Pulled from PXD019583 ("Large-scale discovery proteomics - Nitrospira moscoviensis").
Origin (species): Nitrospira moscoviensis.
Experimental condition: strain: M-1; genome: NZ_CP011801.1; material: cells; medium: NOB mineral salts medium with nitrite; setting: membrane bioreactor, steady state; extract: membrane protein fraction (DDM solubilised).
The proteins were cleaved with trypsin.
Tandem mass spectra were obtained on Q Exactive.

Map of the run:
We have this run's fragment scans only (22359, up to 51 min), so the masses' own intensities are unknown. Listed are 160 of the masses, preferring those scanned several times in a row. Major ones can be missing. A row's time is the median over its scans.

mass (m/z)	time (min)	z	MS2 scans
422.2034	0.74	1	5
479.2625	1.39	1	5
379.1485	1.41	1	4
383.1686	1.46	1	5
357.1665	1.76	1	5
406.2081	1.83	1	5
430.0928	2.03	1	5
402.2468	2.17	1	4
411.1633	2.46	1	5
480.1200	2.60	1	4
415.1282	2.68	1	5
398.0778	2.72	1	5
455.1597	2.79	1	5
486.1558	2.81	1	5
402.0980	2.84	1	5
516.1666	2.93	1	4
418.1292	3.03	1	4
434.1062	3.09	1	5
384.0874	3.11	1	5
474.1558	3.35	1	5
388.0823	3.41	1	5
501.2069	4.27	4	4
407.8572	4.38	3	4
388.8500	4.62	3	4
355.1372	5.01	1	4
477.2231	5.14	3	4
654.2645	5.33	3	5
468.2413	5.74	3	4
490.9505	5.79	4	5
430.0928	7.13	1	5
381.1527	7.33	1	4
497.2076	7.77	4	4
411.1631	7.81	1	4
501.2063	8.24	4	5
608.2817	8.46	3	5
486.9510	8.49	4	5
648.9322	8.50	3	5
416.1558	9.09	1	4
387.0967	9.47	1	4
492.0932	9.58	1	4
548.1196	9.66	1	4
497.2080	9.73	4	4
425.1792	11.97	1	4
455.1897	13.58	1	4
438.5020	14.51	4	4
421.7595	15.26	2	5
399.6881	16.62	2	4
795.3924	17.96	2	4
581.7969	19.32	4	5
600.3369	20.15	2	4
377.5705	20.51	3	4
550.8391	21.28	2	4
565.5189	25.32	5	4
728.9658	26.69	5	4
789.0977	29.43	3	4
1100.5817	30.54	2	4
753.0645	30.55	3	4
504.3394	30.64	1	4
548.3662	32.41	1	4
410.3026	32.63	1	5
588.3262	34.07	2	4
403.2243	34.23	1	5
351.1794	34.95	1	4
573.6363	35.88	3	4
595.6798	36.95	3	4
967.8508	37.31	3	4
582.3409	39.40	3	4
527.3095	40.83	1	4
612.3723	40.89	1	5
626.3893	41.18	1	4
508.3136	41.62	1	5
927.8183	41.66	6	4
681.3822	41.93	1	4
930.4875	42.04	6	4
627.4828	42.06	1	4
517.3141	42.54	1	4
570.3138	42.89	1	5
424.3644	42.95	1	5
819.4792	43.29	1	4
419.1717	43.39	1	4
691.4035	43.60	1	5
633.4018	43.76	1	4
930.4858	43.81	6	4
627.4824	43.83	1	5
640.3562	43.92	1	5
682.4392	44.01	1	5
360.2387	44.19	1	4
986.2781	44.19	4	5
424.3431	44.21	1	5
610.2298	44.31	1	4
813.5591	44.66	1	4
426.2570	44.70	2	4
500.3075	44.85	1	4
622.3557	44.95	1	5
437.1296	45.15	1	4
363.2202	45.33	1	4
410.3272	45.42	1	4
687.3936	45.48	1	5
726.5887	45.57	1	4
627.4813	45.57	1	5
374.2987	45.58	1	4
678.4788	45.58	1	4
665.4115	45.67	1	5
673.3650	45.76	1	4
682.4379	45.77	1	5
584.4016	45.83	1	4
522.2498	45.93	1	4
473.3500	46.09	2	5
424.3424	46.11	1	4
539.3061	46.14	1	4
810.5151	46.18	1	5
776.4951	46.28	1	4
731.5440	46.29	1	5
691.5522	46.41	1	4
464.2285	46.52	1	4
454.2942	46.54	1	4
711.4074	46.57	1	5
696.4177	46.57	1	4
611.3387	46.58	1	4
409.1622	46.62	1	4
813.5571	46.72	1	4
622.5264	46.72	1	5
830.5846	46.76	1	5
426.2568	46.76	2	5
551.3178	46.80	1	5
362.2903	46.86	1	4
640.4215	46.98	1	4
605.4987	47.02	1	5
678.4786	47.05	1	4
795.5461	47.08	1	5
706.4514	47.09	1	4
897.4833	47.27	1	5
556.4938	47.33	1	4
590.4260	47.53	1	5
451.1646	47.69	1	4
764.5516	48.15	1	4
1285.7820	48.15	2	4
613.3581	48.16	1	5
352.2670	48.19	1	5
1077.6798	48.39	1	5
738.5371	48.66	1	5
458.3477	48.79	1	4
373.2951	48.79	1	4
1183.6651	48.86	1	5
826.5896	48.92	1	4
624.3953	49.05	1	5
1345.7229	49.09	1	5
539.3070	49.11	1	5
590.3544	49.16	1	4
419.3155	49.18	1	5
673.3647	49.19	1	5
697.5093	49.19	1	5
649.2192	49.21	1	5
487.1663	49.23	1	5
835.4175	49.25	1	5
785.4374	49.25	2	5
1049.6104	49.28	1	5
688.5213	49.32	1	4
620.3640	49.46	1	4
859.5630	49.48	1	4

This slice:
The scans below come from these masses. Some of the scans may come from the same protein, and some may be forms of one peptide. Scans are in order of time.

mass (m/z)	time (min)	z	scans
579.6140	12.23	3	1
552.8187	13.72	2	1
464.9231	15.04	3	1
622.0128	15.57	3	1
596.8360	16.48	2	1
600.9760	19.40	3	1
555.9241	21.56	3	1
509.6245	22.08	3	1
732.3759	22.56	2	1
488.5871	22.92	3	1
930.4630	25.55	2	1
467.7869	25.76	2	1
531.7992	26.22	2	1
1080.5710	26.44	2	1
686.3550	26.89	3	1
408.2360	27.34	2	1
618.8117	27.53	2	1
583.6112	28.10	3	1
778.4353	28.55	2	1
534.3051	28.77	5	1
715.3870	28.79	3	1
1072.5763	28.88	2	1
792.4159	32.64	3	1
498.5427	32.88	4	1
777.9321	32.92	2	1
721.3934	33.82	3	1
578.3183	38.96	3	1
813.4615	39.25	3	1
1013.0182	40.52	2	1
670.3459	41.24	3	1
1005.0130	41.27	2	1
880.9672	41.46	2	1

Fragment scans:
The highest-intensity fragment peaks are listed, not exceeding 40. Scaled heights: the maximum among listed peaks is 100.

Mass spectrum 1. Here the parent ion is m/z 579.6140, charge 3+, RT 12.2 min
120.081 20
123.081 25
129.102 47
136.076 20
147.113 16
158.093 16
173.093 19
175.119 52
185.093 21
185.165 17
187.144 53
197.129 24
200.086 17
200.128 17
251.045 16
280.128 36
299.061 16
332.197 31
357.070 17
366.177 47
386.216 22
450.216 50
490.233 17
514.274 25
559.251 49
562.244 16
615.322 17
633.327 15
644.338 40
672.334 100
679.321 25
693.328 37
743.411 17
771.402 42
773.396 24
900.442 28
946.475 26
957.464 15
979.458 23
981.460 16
Labelled peaks: {"y1 +R": 175.119, "y4 +GM[Oxidation]A": 450.216, "y6 +TQ": 679.321, "b5": 559.251, "b5^2+": 280.128, "b6 +I": 672.334, "b7 +V": 771.402, "b8 +E": 900.442, "b9 +G": 957.464, "y1-NH3": 158.093, "y4-CH4SO": 386.216, "y5-CH4SO": 514.274, "y6-CH4SO": 615.322, "y8-CH4SO": 773.396, "a6": 644.338, "a7": 743.411}
Likeliest peptide: TRDEGIVEGTTQGM[Oxidation]AR
Estimated confidence: 99%

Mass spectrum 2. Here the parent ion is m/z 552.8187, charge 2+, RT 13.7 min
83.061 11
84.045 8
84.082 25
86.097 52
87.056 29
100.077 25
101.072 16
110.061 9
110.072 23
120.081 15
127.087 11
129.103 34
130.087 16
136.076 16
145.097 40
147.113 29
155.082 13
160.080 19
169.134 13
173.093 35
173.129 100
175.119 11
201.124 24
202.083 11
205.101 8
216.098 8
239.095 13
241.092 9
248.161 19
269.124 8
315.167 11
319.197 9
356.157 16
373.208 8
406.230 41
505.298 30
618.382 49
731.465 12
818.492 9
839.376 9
Labelled peaks: {"y1 +K": 147.113, "y2 +T": 248.161, "y3 +A": 319.197, "y4 +S": 406.230, "y5 +V": 505.298, "y6 +I": 618.382, "y7 +I": 731.465, "y8 +S": 818.492, "b2 +AT": 173.093, "y1-H2O": 129.103, "y1-NH3": 130.087, "b2-H2O": 155.082, "b3-H2O": 269.124, "b4-H2O": 356.157, "a2": 145.097, "internal SI-CO": 173.129, "internal SI": 201.124, "internal NS": 202.083, "internal TN": 216.098, "internal NSI": 315.167, "Imm-K-NH3": 84.082, "Imm-L/I": 86.097, "Imm-N": 87.056}
Likeliest peptide: ATNSIIVSATK
Estimated confidence: 99%

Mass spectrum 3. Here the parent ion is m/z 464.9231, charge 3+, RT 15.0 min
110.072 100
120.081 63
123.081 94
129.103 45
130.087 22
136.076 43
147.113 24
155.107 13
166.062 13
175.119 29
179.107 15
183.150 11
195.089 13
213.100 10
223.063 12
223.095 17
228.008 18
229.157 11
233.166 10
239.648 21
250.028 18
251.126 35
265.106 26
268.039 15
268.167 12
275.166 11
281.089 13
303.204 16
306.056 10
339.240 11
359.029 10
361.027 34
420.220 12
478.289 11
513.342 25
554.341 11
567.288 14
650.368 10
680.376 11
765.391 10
Labelled peaks: {"y1 +R": 175.119, "y4 +SGT": 420.220, "y5 +F": 567.288, "y6 +L": 680.376, "b4": 478.289, "b4^2+": 239.648, "b5^2+ +A": 275.166, "Imm-H": 110.072, "Imm-F": 120.081, "Imm-Y": 136.076}
Likeliest peptide: RIAHAYLFSGTR selected as M+1
Estimated confidence: 99%

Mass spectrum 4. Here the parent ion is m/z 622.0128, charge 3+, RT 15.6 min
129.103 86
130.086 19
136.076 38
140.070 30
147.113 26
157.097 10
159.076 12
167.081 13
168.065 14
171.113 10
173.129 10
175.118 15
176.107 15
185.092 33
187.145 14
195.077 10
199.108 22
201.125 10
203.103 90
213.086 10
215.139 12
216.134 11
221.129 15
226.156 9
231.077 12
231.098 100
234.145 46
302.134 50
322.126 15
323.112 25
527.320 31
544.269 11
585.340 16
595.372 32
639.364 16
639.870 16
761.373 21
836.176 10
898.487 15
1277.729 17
Labelled peaks: {"y1 +K": 147.113, "y2 +S": 234.145, "y5 +PPV": 527.320, "y12": 1277.729, "y12^2+": 639.364, "b2 +TE": 231.098, "b3 +A": 302.134, "y1-H2O": 129.103, "y1-NH3": 130.086, "y2-H2O": 216.134, "b2-H2O": 213.086, "a2": 203.103, "internal TP-CO": 171.113, "internal LT-CO": 187.145, "internal TP": 199.108, "internal LT": 215.139, "y12^2+ isotope": 639.870}
Likeliest peptide: TEAALTPTPRPTTPPVSK
Estimated confidence: 90%

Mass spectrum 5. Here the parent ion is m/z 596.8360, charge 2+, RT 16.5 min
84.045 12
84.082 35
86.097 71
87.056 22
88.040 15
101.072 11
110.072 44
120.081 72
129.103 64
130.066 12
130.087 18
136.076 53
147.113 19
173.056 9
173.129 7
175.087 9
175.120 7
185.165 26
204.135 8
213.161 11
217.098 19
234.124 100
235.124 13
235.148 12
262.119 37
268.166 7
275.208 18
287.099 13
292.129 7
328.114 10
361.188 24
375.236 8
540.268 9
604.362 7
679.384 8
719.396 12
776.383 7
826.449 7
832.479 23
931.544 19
Labelled peaks: {"y1 +K": 147.113, "y2 +K": 275.208, "y5 +ETV": 604.362, "y6 +D": 719.396, "y7 +L": 832.479, "y8 +V": 931.544, "b2 +NF": 262.119, "b3 +V": 361.188, "y1-H2O": 129.103, "y1-NH3": 130.087, "a1": 87.056, "a2": 234.124, "internal VL-CO": 185.165, "internal VL": 213.161, "Imm-E-H2O": 84.045, "Imm-K-NH3": 84.082, "Imm-L/I": 86.097, "Imm-D": 88.040, "Imm-F": 120.081}
Likeliest peptide: NFVLDETVKK
Estimated confidence: 99%

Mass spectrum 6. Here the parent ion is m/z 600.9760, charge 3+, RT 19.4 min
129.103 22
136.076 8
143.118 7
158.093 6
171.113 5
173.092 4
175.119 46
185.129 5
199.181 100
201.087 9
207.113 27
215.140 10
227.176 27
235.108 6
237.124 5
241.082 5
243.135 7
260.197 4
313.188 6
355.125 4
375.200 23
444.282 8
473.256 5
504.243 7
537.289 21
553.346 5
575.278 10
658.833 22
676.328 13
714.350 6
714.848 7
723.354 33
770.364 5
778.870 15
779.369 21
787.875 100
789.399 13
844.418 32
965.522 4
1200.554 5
Labelled peaks: {"y1 +R": 175.119, "y3 +AE": 375.200, "y4 +E": 504.243, "y5 +A": 575.278, "y6 +T": 676.328, "y8^2+ +RL": 473.256, "y9^2+ +Q": 537.289, "y11^2+ +NE": 658.833, "y12^2+ +E": 723.354, "y13^2+ +E": 787.875, "y14^2+ +L": 844.418, "b2 +LL": 227.176, "y1-NH3": 158.093, "y12-H2O^2+": 714.350, "y12-NH3^2+": 714.848, "y13-H2O^2+": 778.870, "y13-NH3^2+": 779.369, "a2": 199.181, "internal TA": 173.092, "internal AE": 201.087, "internal LT": 215.140, "internal LE": 243.135}
Likeliest peptide: LLEENEQRLTAEAER
Estimated confidence: 99%

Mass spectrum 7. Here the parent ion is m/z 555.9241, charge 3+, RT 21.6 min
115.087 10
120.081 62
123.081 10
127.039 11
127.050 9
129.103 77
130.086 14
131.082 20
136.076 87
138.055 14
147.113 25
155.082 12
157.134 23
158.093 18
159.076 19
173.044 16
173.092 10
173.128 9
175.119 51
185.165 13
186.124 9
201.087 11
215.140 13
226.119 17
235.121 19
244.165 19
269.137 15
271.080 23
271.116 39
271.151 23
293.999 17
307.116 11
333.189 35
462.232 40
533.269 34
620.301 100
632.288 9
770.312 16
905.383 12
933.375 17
Labelled peaks: {"y1 +R": 175.119, "y3 +AS": 333.189, "y4 +E": 462.232, "y5 +A": 533.269, "y6 +S": 620.301, "b7": 770.312, "b8 +Y": 933.375, "y1-NH3": 158.093, "a8": 905.383, "internal SA-CO": 131.082, "internal SA": 159.076, "internal AE-CO": 173.092, "internal AE": 201.087, "internal PH": 235.121, "Imm-F": 120.081, "Imm-Y": 136.076}
Likeliest peptide: GDTPHFDYISAEASR
Estimated confidence: 99%

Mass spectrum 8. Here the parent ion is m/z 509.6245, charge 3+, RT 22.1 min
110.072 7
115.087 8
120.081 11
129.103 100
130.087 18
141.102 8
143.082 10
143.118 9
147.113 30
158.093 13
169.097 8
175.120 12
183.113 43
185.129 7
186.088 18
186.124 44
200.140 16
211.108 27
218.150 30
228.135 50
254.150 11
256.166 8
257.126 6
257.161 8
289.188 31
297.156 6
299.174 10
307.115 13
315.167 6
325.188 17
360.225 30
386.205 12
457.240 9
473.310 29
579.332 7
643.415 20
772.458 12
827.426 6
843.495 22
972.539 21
Labelled peaks: {"y1 +K": 147.113, "y2 +A": 218.150, "y3 +A": 289.188, "y4 +A": 360.225, "y5 +L": 473.310, "y7 +GI": 643.415, "y8 +E": 772.458, "y9 +A": 843.495, "y10 +E": 972.539, "y12^2+ +GK": 579.332, "b2 +LN": 228.135, "b3 +A": 299.174, "y1-H2O": 129.103, "y1-NH3": 130.087, "b2-NH3": 211.108, "a2": 200.140, "internal AA-CO": 115.087, "internal AA": 143.082, "internal NA-CO": 158.093, "internal LA": 185.129, "internal NA": 186.088, "internal GK": 186.124, "internal LAA": 256.166, "internal NAA": 257.126, "internal AGK": 257.161, "internal GKE-H2O": 297.156, "internal GKE": 315.167, "internal AGKE": 386.205}
Likeliest peptide: LNAAGKEAEGILAAAK
Estimated confidence: 99%

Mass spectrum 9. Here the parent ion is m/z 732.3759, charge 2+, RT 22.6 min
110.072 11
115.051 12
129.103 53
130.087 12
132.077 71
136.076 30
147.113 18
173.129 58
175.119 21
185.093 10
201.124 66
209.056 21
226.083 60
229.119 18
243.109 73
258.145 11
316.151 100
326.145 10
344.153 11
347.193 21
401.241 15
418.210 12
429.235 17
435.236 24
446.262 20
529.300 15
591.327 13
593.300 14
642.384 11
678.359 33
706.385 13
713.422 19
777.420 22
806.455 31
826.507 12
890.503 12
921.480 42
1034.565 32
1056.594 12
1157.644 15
Labelled peaks: {"y1 +K": 147.113, "y3 +AE": 347.193, "y4 +V": 446.262, "y5 +M[Oxidation]": 593.300, "y6 +L": 706.385, "y7 +A": 777.420, "y8 +L": 890.503, "b2 +NQ": 243.109, "y1-H2O": 129.103, "y1-NH3": 130.087, "y2-H2O": 258.145, "y4-NH3": 429.235, "y5-CH4SO": 529.300, "y6-CH4SO": 642.384, "y7-CH4SO": 713.422, "y8-CH4SO": 826.507, "y10-CH4SO": 1056.594, "y11-CH4SO": 1157.644, "b2-NH3": 226.083, "b3-H2O": 326.145}
Likeliest peptide: NQTTELALM[Oxidation]VAEK
Estimated confidence: 99%

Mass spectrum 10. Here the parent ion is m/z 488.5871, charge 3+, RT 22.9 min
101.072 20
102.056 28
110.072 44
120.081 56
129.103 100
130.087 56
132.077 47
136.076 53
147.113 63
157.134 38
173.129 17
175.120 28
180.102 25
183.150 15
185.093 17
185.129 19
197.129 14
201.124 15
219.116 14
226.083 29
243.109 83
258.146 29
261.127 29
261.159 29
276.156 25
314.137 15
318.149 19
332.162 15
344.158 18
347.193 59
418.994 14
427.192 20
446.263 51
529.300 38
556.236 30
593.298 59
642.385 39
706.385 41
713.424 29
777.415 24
The same neutral mass as scan 9, in a different charge state and at about the same time. Recurring here: scan 9's b2, y1, y3, y4, y5, y6 and y7.
Labelled peaks: {"y1 +K": 147.113, "y2 +E": 276.156, "y3 +A": 347.193, "y4 +V": 446.263, "y5 +M[Oxidation]": 593.298, "y6 +L": 706.385, "y7 +A": 777.415, "b2 +NQ": 243.109, "b3 +T": 344.158, "y1-H2O": 129.103, "y1-NH3": 130.087, "y2-H2O": 258.146, "y5-CH4SO": 529.300, "y6-CH4SO": 642.385, "y7-CH4SO": 713.424, "b2-NH3": 226.083, "b4-H2O": 427.192, "b5-H2O": 556.236, "internal LA-CO": 157.134, "internal LA": 185.129, "internal LM[Oxidation]": 261.127, "internal M[Oxidation]VA": 318.149, "internal ALM[Oxidation]": 332.162, "Imm-Q": 101.072, "Imm-E": 102.056}
Likeliest peptide: NQTTELALM[Oxidation]VAEK
Estimated confidence: 99%

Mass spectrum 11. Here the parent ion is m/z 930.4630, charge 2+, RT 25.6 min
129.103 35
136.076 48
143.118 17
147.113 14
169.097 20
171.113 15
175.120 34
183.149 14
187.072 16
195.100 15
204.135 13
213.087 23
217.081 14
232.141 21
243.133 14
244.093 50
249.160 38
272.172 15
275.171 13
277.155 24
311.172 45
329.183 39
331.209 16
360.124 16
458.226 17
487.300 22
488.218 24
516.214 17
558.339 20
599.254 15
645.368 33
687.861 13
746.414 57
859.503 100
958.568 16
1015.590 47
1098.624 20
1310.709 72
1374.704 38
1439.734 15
Labelled peaks: {"y1 +R": 175.120, "y2 +G": 232.141, "y3 +V": 331.209, "y5 +GV": 487.300, "y6 +A": 558.339, "y7 +S": 645.368, "y8 +T": 746.414, "y9 +I": 859.503, "y10 +V": 958.568, "y11 +G": 1015.590, "y14 +PDM[Oxidation]": 1374.704, "y14^2+": 687.861, "b2 +AD": 187.072, "b3 +G": 244.093, "y12-CH4SO": 1098.624, "y14-CH4SO": 1310.709, "internal GI-CO": 143.118, "internal GI": 171.113, "internal PD": 213.087, "internal IE": 243.133, "internal PDM[Oxidation]": 360.124, "internal PDM[Oxidation]GV": 516.214}
Likeliest peptide: ADGIEPDM[Oxidation]GVITSAGVVGR
Estimated confidence: 99%

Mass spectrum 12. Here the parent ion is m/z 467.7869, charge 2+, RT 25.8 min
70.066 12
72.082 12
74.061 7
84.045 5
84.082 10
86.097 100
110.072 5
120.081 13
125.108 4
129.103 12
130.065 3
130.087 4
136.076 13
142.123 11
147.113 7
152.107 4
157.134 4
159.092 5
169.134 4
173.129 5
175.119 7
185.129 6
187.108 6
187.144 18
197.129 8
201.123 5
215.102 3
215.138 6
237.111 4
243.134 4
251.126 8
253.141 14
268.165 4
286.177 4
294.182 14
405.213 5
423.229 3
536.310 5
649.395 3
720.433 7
Labelled peaks: {"y1 +K": 147.113, "y2 +F": 294.182, "y3 +E": 423.229, "y4 +L": 536.310, "y5 +L": 649.395, "y6 +A": 720.433, "b2 +LT": 215.138, "b3 +A": 286.177, "y1-H2O": 129.103, "y1-NH3": 130.087, "y3-H2O": 405.213, "b2-H2O": 197.129, "b3-H2O": 268.165, "a2": 187.144, "internal AL-CO": 157.134, "internal AL": 185.129, "internal LE": 243.134, "Imm-T": 74.061, "Imm-E-H2O": 84.045, "Imm-K-NH3": 84.082, "Imm-L/I": 86.097, "Imm-F": 120.081}
Likeliest peptide: LTALLEFK
Estimated confidence: 99%

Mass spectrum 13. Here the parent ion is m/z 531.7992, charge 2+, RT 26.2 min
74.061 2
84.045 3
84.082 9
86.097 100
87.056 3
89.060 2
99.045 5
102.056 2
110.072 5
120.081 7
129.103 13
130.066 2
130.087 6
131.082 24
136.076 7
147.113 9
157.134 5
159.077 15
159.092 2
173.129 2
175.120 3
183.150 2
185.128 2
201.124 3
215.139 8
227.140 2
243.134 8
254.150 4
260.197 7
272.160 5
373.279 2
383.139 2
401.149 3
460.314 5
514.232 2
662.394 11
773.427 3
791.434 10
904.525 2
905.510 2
Labelled peaks: {"y1 +K": 147.113, "y2 +L": 260.197, "y3 +L": 373.279, "y4 +S": 460.314, "y6 +MA": 662.394, "y7 +E": 791.434, "y8 +I": 904.525, "b2 +SA": 159.077, "b3 +I": 272.160, "y1-H2O": 129.103, "y1-NH3": 130.087, "y7-H2O": 773.427, "b3-H2O": 254.150, "b5-H2O": 514.232, "a2": 131.082, "internal AI-CO": 157.134, "internal SL-CO": 173.129, "internal AI": 185.128, "internal SL": 201.124, "internal IE-CO": 215.139, "internal IE": 243.134, "Imm-E-H2O": 84.045, "Imm-K-NH3": 84.082, "Imm-L/I": 86.097, "Imm-E": 102.056}
Likeliest peptide: SAIEMASLLK
Estimated confidence: 99%

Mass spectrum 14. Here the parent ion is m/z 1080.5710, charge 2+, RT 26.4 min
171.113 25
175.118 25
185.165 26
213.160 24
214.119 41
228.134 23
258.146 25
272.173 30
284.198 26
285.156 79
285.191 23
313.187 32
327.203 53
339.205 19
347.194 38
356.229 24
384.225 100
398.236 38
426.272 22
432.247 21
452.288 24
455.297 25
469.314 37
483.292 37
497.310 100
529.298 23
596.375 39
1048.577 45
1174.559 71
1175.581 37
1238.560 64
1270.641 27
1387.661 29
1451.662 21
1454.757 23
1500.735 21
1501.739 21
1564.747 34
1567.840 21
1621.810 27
Labelled peaks: {"y3 +AEK": 347.194, "b2 +AV": 171.113, "b11": 1270.641, "b13 +LA": 1454.757, "b14 +L": 1567.840, "y2-H2O": 258.146, "y5-CH4SO": 529.298}
Likeliest peptide: AVQEIRNQTTELALM[Oxidation]VAEK
Estimated confidence: 90%

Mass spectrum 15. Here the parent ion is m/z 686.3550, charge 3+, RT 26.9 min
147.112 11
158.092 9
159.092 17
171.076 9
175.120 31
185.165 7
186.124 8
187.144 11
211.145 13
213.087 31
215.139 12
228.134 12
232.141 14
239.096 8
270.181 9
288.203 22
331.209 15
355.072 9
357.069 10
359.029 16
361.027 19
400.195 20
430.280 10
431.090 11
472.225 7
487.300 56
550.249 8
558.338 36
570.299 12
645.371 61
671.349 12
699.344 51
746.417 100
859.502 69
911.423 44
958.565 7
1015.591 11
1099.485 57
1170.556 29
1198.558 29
Compared with scan 11, this peptide measures about 197.13 Da heavier. Shared peaks include that scan's y3, y5, y6, y7, y8, y9, y10 and y11.
Labelled peaks: {"y1 +R": 175.120, "y2 +G": 232.141, "y3 +V": 331.209, "y4 +V": 430.280, "y5 +G": 487.300, "y6 +A": 558.338, "y7 +S": 645.371, "y8 +T": 746.417, "y9 +I": 859.502, "y10 +V": 958.565, "y11 +G": 1015.591, "b4": 400.195, "b6 +GI": 570.299, "b7 +E": 699.344, "b9 +PD": 911.423, "b11 +MG": 1099.485, "b11^2+": 550.249, "b12 +V": 1198.558, "y1-NH3": 158.092, "y14-NH3^2+": 671.349, "a12": 1170.556, "internal IT-CO": 187.144, "internal PD": 213.087, "internal IT": 215.139, "internal AGV": 228.134, "internal GVI": 270.181}
Likeliest peptide: GRADGIEPDMGVITSAGVVGR
Estimated confidence: 99%

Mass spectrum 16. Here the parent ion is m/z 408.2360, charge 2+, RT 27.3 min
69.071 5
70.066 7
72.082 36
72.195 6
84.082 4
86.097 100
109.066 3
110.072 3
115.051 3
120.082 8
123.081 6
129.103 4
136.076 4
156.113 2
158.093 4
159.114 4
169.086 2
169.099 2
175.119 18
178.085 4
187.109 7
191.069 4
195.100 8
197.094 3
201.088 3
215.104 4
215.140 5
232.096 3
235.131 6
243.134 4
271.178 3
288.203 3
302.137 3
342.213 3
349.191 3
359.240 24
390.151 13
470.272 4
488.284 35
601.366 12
Labelled peaks: {"y1 +R": 175.119, "y2 +L": 288.203, "y3 +A": 359.240, "y4 +E": 488.284, "y1-NH3": 158.093, "y2-NH3": 271.178, "y3-NH3": 342.213, "y4-H2O": 470.272, "internal EA": 201.088, "Imm-V": 72.082, "Imm-L/I": 86.097}
Likeliest peptide: DLVEALR
Estimated confidence: 55%
Other contenders: DVLEALR (40%)

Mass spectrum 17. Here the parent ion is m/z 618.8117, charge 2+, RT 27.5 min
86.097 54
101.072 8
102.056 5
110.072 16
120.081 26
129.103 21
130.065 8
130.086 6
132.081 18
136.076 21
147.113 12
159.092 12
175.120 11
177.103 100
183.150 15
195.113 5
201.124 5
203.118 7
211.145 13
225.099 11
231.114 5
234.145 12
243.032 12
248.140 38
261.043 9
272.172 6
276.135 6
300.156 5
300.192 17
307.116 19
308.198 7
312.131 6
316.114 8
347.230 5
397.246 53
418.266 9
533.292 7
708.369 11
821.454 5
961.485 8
Labelled peaks: {"y1 +K": 147.113, "y2 +S": 234.145, "y3 +L": 347.230, "y4 +A": 418.266, "y5 +D": 533.292, "y9": 961.485, "b2 +[Carbamidomethyl]-FA": 276.135, "y1-H2O": 129.103, "y1-NH3": 130.086, "a1": 177.103, "a2": 248.140, "internal LS": 201.124, "internal ALD": 300.156, "internal ADE": 316.114, "Imm-L/I": 86.097, "Imm-E": 102.056, "Imm-F": 120.081}
Likeliest peptide: [Carbamidomethyl]-FADEALDALSK
Estimated confidence: 70%
Other contenders: something unlisted (30%)

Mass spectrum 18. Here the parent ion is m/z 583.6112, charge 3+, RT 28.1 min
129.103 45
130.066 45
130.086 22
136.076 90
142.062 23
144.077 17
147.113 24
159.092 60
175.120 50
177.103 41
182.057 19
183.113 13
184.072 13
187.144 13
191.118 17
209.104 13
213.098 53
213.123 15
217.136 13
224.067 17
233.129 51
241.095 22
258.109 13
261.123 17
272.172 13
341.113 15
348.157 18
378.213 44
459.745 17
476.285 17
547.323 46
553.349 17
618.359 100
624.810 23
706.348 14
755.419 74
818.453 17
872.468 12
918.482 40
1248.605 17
Labelled peaks: none made
Likeliest peptide: no peptide assigned

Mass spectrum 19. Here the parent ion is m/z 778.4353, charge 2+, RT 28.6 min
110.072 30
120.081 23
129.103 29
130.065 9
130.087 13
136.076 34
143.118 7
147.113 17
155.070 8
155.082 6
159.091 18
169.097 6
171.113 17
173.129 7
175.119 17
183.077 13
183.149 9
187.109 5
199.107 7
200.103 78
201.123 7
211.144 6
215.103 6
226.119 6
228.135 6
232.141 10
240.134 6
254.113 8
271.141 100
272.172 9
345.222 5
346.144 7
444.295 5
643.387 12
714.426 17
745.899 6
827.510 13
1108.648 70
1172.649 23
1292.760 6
Labelled peaks: {"y1 +R": 175.119, "y2 +G": 232.141, "y3 +I": 345.222, "y4 +V": 444.295, "y6 +AQ": 643.387, "y7 +A": 714.426, "y8 +I": 827.510, "y11 +PTM[Oxidation]": 1172.649, "b2 +AQ": 200.103, "b3 +A": 271.141, "y11-CH4SO": 1108.648, "b2-NH3": 183.077, "b3-NH3": 254.113, "internal IG-CO": 143.118, "internal IG": 171.113, "internal LP-CO": 183.149, "internal PT": 199.107, "internal LP": 211.144, "internal QV": 228.135, "internal PTM[Oxidation]": 346.144}
Likeliest peptide: AQALPTM[Oxidation]IAAQVIGR
Estimated confidence: 99%

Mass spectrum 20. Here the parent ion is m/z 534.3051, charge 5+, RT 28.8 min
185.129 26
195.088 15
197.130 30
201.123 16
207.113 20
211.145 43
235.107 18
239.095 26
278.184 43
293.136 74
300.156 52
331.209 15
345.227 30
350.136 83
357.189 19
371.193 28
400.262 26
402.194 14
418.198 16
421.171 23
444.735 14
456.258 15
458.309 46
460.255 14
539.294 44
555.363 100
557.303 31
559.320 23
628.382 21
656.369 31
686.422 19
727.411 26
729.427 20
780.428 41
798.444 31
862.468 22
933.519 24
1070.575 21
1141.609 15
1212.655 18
Labelled peaks: {"y3 +VAR": 345.227, "y4 +L": 458.309, "y5 +P": 555.363, "y5^2+": 278.184, "b2 +HG": 195.088, "b7^2+": 402.194, "b14^2+": 798.444, "b16^2+ +GA": 862.468}
Likeliest peptide: HGVKEHDIEVVRVPGAFEIPLVAR
Estimated confidence: 90%
Apparently also in the isolation window: RAEVTVAALPVPLHAAHGFGIVEVGR (5+), giving y3 331.209, b3 357.189, b4 456.258, y4 460.255, b5 557.303, y5 559.320, b7 727.411, y7 729.427, y9 933.519, y10 1070.575, y11 1141.609, y12 1212.655

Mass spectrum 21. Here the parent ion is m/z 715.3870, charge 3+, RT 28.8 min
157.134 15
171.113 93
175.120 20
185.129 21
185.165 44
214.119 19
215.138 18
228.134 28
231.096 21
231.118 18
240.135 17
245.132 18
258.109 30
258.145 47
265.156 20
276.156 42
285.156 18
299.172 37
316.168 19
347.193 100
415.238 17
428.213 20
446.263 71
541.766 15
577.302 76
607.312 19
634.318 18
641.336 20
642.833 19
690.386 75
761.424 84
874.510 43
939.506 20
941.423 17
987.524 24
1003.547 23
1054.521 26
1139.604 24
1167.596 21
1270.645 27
Against scan 14, the neutral mass is about 15.99 Da lighter. Recurring here: that scan's b2, b11 and y3.
Labelled peaks: {"y2 +EK": 276.156, "y3 +A": 347.193, "y4 +V": 446.263, "y5 +M": 577.302, "y6 +L": 690.386, "y7 +A": 761.424, "y8 +L": 874.510, "y9 +E": 1003.547, "y17^2+": 987.524, "b2 +AV": 171.113, "b3 +Q": 299.172, "b4 +E": 428.213, "b8": 939.506, "b11 +TTE": 1270.645, "y2-H2O": 258.145, "internal LA-CO": 157.134, "internal LA": 185.129, "internal VQ": 228.134, "internal TE": 231.096, "internal MV": 231.118, "internal LM": 245.132, "internal QE": 258.109, "internal ALM": 316.168, "internal ALMV": 415.238}
Likeliest peptide: AVQEIRNQTTELALMVAEK
Estimated confidence: 99%

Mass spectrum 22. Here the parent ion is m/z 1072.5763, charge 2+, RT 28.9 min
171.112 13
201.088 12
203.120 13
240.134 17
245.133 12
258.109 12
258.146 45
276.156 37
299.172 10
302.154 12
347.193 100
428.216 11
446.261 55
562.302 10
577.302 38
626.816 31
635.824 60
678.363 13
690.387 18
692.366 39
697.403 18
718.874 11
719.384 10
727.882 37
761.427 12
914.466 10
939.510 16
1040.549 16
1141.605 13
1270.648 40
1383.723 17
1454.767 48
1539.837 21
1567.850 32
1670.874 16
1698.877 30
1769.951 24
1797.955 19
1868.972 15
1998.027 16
The same neutral mass as scan 21, in a different charge state and at about the same time. The peaks in common include that scan's b8, b11, y2, y3, y4, y5, y6 and y7.
Labelled peaks: {"y2 +EK": 276.156, "y3 +A": 347.193, "y4 +V": 446.261, "y5 +M": 577.302, "y6 +L": 690.387, "y7 +A": 761.427, "b2 +AV": 171.112, "b3 +Q": 299.172, "b4 +E": 428.216, "b6 +IR": 697.403, "b8 +NQ": 939.510, "b9 +T": 1040.549, "b10 +T": 1141.605, "b11 +E": 1270.648, "b11^2+": 635.824, "b12 +L": 1383.723, "b12^2+": 692.366, "b13 +A": 1454.767, "b13^2+": 727.882, "b14 +L": 1567.850, "b15 +M": 1698.877, "b16 +V": 1797.955, "b17 +A": 1868.972, "b18 +E": 1998.027, "y2-H2O": 258.146, "b10-H2O^2+": 562.302, "b11-H2O^2+": 626.816, "b13-H2O^2+": 718.874, "b13-NH3^2+": 719.384, "a16": 1769.951, "internal AE": 201.088, "internal LM": 245.133, "internal QE": 258.109, "internal MVA": 302.154}
Likeliest peptide: AVQEIRNQTTELALMVAEK
Estimated confidence: 99%

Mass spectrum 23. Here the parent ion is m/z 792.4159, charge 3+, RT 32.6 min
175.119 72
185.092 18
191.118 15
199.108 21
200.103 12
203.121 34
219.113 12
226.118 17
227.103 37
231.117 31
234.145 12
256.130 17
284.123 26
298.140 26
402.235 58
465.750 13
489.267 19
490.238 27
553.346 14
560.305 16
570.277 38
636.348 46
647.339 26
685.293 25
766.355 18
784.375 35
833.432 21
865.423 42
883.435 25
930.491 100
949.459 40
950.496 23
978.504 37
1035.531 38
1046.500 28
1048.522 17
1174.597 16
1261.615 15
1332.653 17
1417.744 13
Labelled peaks: none made
Likeliest peptide: no confident match

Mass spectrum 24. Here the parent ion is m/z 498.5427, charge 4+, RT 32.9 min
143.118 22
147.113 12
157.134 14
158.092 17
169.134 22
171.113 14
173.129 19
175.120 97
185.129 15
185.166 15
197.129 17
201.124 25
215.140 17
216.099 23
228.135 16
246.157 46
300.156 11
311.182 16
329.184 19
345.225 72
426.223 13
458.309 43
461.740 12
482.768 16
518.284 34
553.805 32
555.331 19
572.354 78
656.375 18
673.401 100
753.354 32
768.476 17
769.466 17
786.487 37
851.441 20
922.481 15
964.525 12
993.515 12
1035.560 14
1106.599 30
Labelled peaks: {"y1 +R": 175.120, "y2 +A": 246.157, "y3 +V": 345.225, "y4 +L": 458.309, "y5 +N": 572.354, "y6 +T": 673.401, "y7 +L": 786.487, "b8": 851.441, "b8^2+": 426.223, "b9 +L": 964.525, "b9^2+": 482.768, "b10 +A": 1035.560, "b10^2+": 518.284, "b11 +A": 1106.599, "b11^2+": 553.805, "y1-NH3": 158.092, "y5-NH3": 555.331, "y6-NH3": 656.375, "y7-H2O": 768.476, "y7-NH3": 769.466, "internal AV-CO": 143.118, "internal LA-CO": 157.134, "internal AV": 171.113, "internal LA": 185.129, "internal LT-H2O": 197.129, "internal LT": 215.140, "internal TN": 216.099, "internal NL": 228.135, "internal DLA": 300.156, "internal LTN": 329.184}
Likeliest peptide: LKHANATDLAAVLTNLVAR
Estimated confidence: 99%

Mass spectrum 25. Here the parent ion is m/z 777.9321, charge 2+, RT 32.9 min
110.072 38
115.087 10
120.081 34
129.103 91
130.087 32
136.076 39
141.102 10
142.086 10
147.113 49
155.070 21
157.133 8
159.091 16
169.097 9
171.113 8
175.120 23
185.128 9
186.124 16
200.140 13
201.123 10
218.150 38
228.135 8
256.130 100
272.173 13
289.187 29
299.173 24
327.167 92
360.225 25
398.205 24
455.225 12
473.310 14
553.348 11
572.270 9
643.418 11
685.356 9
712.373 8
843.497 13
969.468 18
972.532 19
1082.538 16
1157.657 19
Compared with scan 8, this peptide measures about 28.00 Da heavier. Shared peaks include that scan's y1, y2, y3, y4, y5, y7, y9 and y10. Shifted by that mass: that scan's b2 to 256.130, b3 to 327.167.
Labelled peaks: {"y1 +K": 147.113, "y2 +A": 218.150, "y3 +A": 289.187, "y4 +A": 360.225, "y5 +L": 473.310, "y7 +GI": 643.418, "y9 +AE": 843.497, "y10 +E": 972.532, "y12 +GK": 1157.657, "b1 +[Formyl]-L": 142.086, "b2 +N": 256.130, "b3 +A": 327.167, "b4 +A": 398.205, "b5 +G": 455.225, "b7 +KE": 712.373, "b10 +AEG": 969.468, "b11 +I": 1082.538, "y1-H2O": 129.103, "y1-NH3": 130.087, "y2-H2O": 200.140, "y2-NH3": 201.123, "a2": 228.135, "a3": 299.173, "internal LA-CO": 157.133, "internal GI": 171.113, "internal LA": 185.128, "internal GK": 186.124}
Likeliest peptide: [Formyl]-LNAAGKEAEGILAAAK
Estimated confidence: 90%

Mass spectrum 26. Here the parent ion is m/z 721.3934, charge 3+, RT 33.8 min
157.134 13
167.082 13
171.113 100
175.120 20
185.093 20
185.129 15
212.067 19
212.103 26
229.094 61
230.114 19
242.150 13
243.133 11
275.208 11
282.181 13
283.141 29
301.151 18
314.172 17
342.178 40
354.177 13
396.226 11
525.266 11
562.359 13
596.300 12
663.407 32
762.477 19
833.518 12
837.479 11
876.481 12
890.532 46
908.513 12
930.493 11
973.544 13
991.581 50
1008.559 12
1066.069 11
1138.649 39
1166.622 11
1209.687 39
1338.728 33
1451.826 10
Labelled peaks: none made
Likeliest peptide: unassigned

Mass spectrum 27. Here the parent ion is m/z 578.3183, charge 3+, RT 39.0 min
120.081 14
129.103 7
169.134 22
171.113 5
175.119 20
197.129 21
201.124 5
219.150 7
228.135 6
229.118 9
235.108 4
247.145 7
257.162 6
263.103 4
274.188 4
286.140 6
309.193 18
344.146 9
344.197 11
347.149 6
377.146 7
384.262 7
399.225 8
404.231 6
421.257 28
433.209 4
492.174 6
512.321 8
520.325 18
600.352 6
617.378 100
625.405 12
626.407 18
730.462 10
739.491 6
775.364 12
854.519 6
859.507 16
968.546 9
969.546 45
Labelled peaks: {"y1 +R": 175.119, "y2 +V": 274.188, "y3 +F": 421.257, "y4 +V": 520.325, "y5 +P": 617.378, "y5^2+": 309.193, "y6 +I": 730.462, "y7 +E": 859.507, "b2 +IG": 171.113, "b4 +LD": 399.225, "b7 +FND": 775.364, "y2-NH3": 257.162, "y3-NH3": 404.231, "y5-NH3": 600.352, "internal PV-CO": 169.134, "internal PV": 197.129, "internal LD-CO": 201.124, "internal VF-CO": 219.150, "internal LD": 229.118, "internal DF-CO": 235.108, "internal VF": 247.145, "internal DF": 263.103, "internal GLD": 286.140, "internal DVE": 344.146, "internal PVF": 344.197, "internal DFN": 377.146, "internal GLDF": 433.209, "internal DFND": 492.174, "Imm-F": 120.081}
Likeliest peptide: IGLDFNDVEIPVFVR
Estimated confidence: 99%

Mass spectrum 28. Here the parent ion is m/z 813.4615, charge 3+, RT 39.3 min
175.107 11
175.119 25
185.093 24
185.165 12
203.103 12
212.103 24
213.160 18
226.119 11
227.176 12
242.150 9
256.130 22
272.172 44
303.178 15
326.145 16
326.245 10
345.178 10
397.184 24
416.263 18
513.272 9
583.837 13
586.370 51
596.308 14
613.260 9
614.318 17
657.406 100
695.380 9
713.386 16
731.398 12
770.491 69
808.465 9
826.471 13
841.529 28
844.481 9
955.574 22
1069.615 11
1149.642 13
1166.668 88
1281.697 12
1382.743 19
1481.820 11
Labelled peaks: {"y1 +R": 175.119, "y2 +Q": 303.178, "y3 +I": 416.263, "y5 +GL": 586.370, "y6 +A": 657.406, "y7 +I": 770.491, "y8 +A": 841.529, "y9 +N": 955.574, "y10 +N": 1069.615, "y11 +P": 1166.668, "y11^2+": 583.837, "y12 +D": 1281.697, "y13 +T": 1382.743, "y14 +V": 1481.820, "b2 +TT": 203.103, "b4 +AA": 345.178, "b8": 731.398, "b9 +L": 844.481, "y11-NH3": 1149.642, "b2-H2O": 185.093, "b3-H2O": 256.130, "b7-H2O": 614.318, "b8-H2O": 713.386, "b9-H2O": 826.471, "a2": 175.107, "internal VL-CO": 185.165, "internal PN": 212.103, "internal VL": 213.160, "internal LL": 227.176, "internal IQ": 242.150, "internal PNN": 326.145, "internal VLL": 326.245, "internal PNNA": 397.184}
Likeliest peptide: TTAATSVVLLVTDPNNAIAGLIQR
Estimated confidence: 99%

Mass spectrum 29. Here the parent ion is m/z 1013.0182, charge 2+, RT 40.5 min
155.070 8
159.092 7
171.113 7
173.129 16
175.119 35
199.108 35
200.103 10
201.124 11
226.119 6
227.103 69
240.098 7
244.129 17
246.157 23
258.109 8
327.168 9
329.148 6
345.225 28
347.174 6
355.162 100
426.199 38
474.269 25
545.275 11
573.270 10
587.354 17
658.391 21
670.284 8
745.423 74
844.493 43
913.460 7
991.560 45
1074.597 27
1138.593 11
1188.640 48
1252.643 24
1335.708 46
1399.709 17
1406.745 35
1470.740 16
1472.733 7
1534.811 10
Labelled peaks: {"y1 +R": 175.119, "y2 +A": 246.157, "y3 +V": 345.225, "y4 +E": 474.269, "y5 +L": 587.354, "y6 +A": 658.391, "y7 +S": 745.423, "y8 +V": 844.493, "y9 +F": 991.560, "y10 +M[Oxidation]": 1138.593, "y11 +N": 1252.643, "y12 +F": 1399.709, "y13 +A": 1470.740, "b2 +VT": 201.124, "y10-CH4SO": 1074.597, "y11-CH4SO": 1188.640, "y12-CH4SO": 1335.708, "y13-CH4SO": 1406.745, "y14-CH4SO": 1534.811, "a2": 173.129, "internal VA": 171.113, "internal TP": 199.108, "internal QA": 200.103, "internal PE": 227.103, "internal EQ-H2O": 240.098, "internal EQ": 258.109, "internal EQA": 329.148, "internal QAF": 347.174, "internal PEQ": 355.162, "internal PEQA": 426.199, "internal PEQAF": 573.270}
Likeliest peptide: VTPEQAFNM[Oxidation]FVSALEVAR
Estimated confidence: 90%

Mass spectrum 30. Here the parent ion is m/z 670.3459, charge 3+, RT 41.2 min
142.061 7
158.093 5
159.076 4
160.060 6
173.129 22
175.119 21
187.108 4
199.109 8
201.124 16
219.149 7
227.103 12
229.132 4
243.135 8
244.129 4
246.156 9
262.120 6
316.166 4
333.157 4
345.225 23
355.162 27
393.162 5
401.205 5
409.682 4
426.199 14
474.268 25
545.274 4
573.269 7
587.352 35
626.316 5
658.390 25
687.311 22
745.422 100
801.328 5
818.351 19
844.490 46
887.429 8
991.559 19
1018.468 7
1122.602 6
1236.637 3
Relative to scan 29, the neutral mass is about 16.01 Da lighter. The peaks in common include that scan's y2, y3, y4, y5, y6, y7, y8 and y9. Moved by the same mass: that scan's y10 to 1122.602, y11 to 1236.637.
Labelled peaks: {"y1 +R": 175.119, "y2 +A": 246.156, "y3 +V": 345.225, "y4 +E": 474.268, "y5 +L": 587.352, "y6 +A": 658.390, "y7 +S": 745.422, "y8 +V": 844.490, "y9 +F": 991.559, "y10 +M": 1122.602, "y11 +N": 1236.637, "b2 +VT": 201.124, "b6": 626.316, "b8 +FN": 887.429, "b9 +M": 1018.468, "y1-NH3": 158.093, "y2-NH3": 229.132, "a2": 173.129, "internal SA": 159.076, "internal VS": 187.108, "internal TP": 199.109, "internal PE": 227.103, "internal LE": 243.135, "internal FN": 262.120, "internal AFN": 333.157, "internal PEQ": 355.162, "internal FNM": 393.162, "internal SALE": 401.205, "internal PEQA": 426.199, "internal PEQAF": 573.269, "internal PEQAFN": 687.311}
Likeliest peptide: VTPEQAFNMFVSALEVAR
Estimated confidence: 99%

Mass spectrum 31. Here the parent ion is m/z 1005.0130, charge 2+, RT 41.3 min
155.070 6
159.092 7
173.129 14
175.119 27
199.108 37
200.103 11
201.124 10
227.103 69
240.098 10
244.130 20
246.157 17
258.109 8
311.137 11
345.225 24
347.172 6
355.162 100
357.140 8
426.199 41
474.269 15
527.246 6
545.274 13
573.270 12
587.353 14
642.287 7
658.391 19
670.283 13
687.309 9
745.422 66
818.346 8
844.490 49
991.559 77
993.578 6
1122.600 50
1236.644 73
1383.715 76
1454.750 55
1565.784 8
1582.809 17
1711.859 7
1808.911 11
Same neutral mass as scan 30, in a different charge state and at about the same time. The peaks in common include that scan's y4, y5, y6, y7, y8, y9, y10 and y11.
Labelled peaks: {"y1 +R": 175.119, "y2 +A": 246.157, "y3 +V": 345.225, "y4 +E": 474.269, "y5 +L": 587.353, "y6 +A": 658.391, "y7 +S": 745.422, "y8 +V": 844.490, "y9 +F": 991.559, "y10 +M": 1122.600, "y11 +N": 1236.644, "y12 +F": 1383.715, "y13 +A": 1454.750, "y14 +Q": 1582.809, "y15 +E": 1711.859, "y16 +P": 1808.911, "b2 +VT": 201.124, "y14-NH3": 1565.784, "a2": 173.129, "internal TP": 199.108, "internal QA": 200.103, "internal PE": 227.103, "internal EQ-H2O": 240.098, "internal EQ": 258.109, "internal QAF": 347.172, "internal PEQ": 355.162, "internal PEQA": 426.199, "internal PEQAF": 573.270, "internal PEQAFN": 687.309}
Likeliest peptide: VTPEQAFNMFVSALEVAR
Estimated confidence: 99%

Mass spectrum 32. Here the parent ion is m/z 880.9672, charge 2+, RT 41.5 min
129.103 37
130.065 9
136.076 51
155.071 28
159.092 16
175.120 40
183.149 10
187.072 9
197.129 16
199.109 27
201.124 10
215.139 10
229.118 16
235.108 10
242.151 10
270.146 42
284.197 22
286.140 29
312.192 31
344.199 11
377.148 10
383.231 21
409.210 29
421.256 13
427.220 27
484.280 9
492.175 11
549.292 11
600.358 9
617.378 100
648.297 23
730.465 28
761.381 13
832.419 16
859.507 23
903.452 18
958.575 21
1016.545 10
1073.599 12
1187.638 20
Relative to scan 27, the neutral mass is about 27.99 Da heavier. Shared peaks include scan 27's y1, y3, y5, y6 and y7. Shifted by that mass: scan 27's b4 to 427.220.
Labelled peaks: {"y1 +R": 175.120, "y3 +FV": 421.256, "y5 +PV": 617.378, "y6 +I": 730.465, "y7 +E": 859.507, "y8 +V": 958.575, "y9 +D": 1073.599, "y10 +N": 1187.638, "b2 +[Formyl]-IG": 199.109, "b3 +L": 312.192, "b4 +D": 427.220, "y5-NH3": 600.358, "b4-H2O": 409.210, "a3": 284.197, "internal PV": 197.129, "internal LD-CO": 201.124, "internal LD": 229.118, "internal GLD": 286.140, "internal PVF": 344.199, "internal DFN": 377.148, "internal DFND": 492.175}
Likeliest peptide: [Formyl]-IGLDFNDVEIPVFVR
Estimated confidence: 85%
Other contenders: something unlisted (15%)

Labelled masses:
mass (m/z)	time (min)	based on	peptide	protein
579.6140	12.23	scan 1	TRDEGIVEGTTQGM[Oxidation]AR	Cell shape-determining protein MreC (A0A0K2G8W5)
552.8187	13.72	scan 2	ATNSIIVSATK	Putative general secretion pathway protein D (A0A0K2GJ26)
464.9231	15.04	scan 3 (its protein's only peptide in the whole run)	RIAHAYLFSGTR selected as M+1	dnaX (rests on one peptide)
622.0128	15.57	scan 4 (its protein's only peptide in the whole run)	TEAALTPTPRPTTPPVSK	dnaX (rests on one peptide)
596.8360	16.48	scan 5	NFVLDETVKK	Putative general secretion pathway protein D (A0A0K2GJ26)
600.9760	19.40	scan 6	LLEENEQRLTAEAER	atpF
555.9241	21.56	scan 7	GDTPHFDYISAEASR	ribE
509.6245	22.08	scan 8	LNAAGKEAEGILAAAK	atpF
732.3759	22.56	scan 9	NQTTELALM[Oxidation]VAEK	atpF
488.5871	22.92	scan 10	NQTTELALM[Oxidation]VAEK	atpF
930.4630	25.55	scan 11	ADGIEPDM[Oxidation]GVITSAGVVGR	Cell shape-determining protein MreC (A0A0K2G8W5)
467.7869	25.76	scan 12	LTALLEFK	Cell shape-determining protein MreC (A0A0K2G8W5)
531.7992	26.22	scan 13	SAIEMASLLK	ribE
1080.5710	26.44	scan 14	AVQEIRNQTTELALM[Oxidation]VAEK	atpF
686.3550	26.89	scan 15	GRADGIEPDMGVITSAGVVGR	Cell shape-determining protein MreC (A0A0K2G8W5)
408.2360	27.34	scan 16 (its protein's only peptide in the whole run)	DLVEALR (uncertain)	Major intrinsic protein (A0A0K2GHI4), if the peptide is right (rests on one peptide)
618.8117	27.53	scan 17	[Carbamidomethyl]-FADEALDALSK (uncertain)	atpF, if the peptide is right
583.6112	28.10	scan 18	unassigned	-
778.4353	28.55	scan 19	AQALPTM[Oxidation]IAAQVIGR	Cell shape-determining protein MreC (A0A0K2G8W5)
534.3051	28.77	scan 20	HGVKEHDIEVVRVPGAFEIPLVAR	ribE
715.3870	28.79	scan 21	AVQEIRNQTTELALMVAEK	atpF
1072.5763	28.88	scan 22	AVQEIRNQTTELALMVAEK	atpF
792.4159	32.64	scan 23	unassigned	-
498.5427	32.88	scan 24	LKHANATDLAAVLTNLVAR	Putative general secretion pathway protein D (A0A0K2GJ26)
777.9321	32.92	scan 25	[Formyl]-LNAAGKEAEGILAAAK	atpF
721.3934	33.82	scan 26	unassigned	-
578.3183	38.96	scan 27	IGLDFNDVEIPVFVR	Putative general secretion pathway protein D (A0A0K2GJ26)
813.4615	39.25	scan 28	TTAATSVVLLVTDPNNAIAGLIQR	Cell shape-determining protein MreC (A0A0K2G8W5)
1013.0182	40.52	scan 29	VTPEQAFNM[Oxidation]FVSALEVAR	Putative general secretion pathway protein D (A0A0K2GJ26)
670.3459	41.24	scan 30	VTPEQAFNMFVSALEVAR	Putative general secretion pathway protein D (A0A0K2GJ26)
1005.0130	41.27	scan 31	VTPEQAFNMFVSALEVAR	Putative general secretion pathway protein D (A0A0K2GJ26)
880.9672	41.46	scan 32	[Formyl]-IGLDFNDVEIPVFVR	Putative general secretion pathway protein D (A0A0K2GJ26)

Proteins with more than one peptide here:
- Scans 1, 11, 12, 15, 19 and 28: 6 peptides of Cell shape-determining protein MreC (NITMOv2_0869, A0A0K2G8W5). These scans cover residues 107-129, 143-163 and 167-206 of its 292 residues.
- Scans 2, 5, 24, 27, 29, 30, 31 and 32: 5 peptides of Putative general secretion pathway protein D (NITMOv2_4575, A0A0K2GJ26). These scans cover residues 88-102, 111-120, 133-150, 179-197 and 229-239 of its 567 residues.
- Scans 3 and 4: 2 peptides of DNA polymerase III subunit gamma/tau (dnaX, A0A0K2G706). These scans cover residues 36-47 and 395-412 of its 592 residues.
- Scans 6, 8, 9, 10, 14, 21, 22 and 25: 4 peptides of ATP synthase subunit b (atpF, A0A0K2GI75). These scans cover residues 71-86, 92-106 and 122-140 of its 168 residues. Scan 17 may belong here too.
- Scans 7, 13 and 20: 3 peptides of 6,7-dimethyl-8-ribityllumazine synthase (ribE, A0A0K2G9T0). These scans cover residues 41-64, 84-98 and 142-151 of its 178 residues.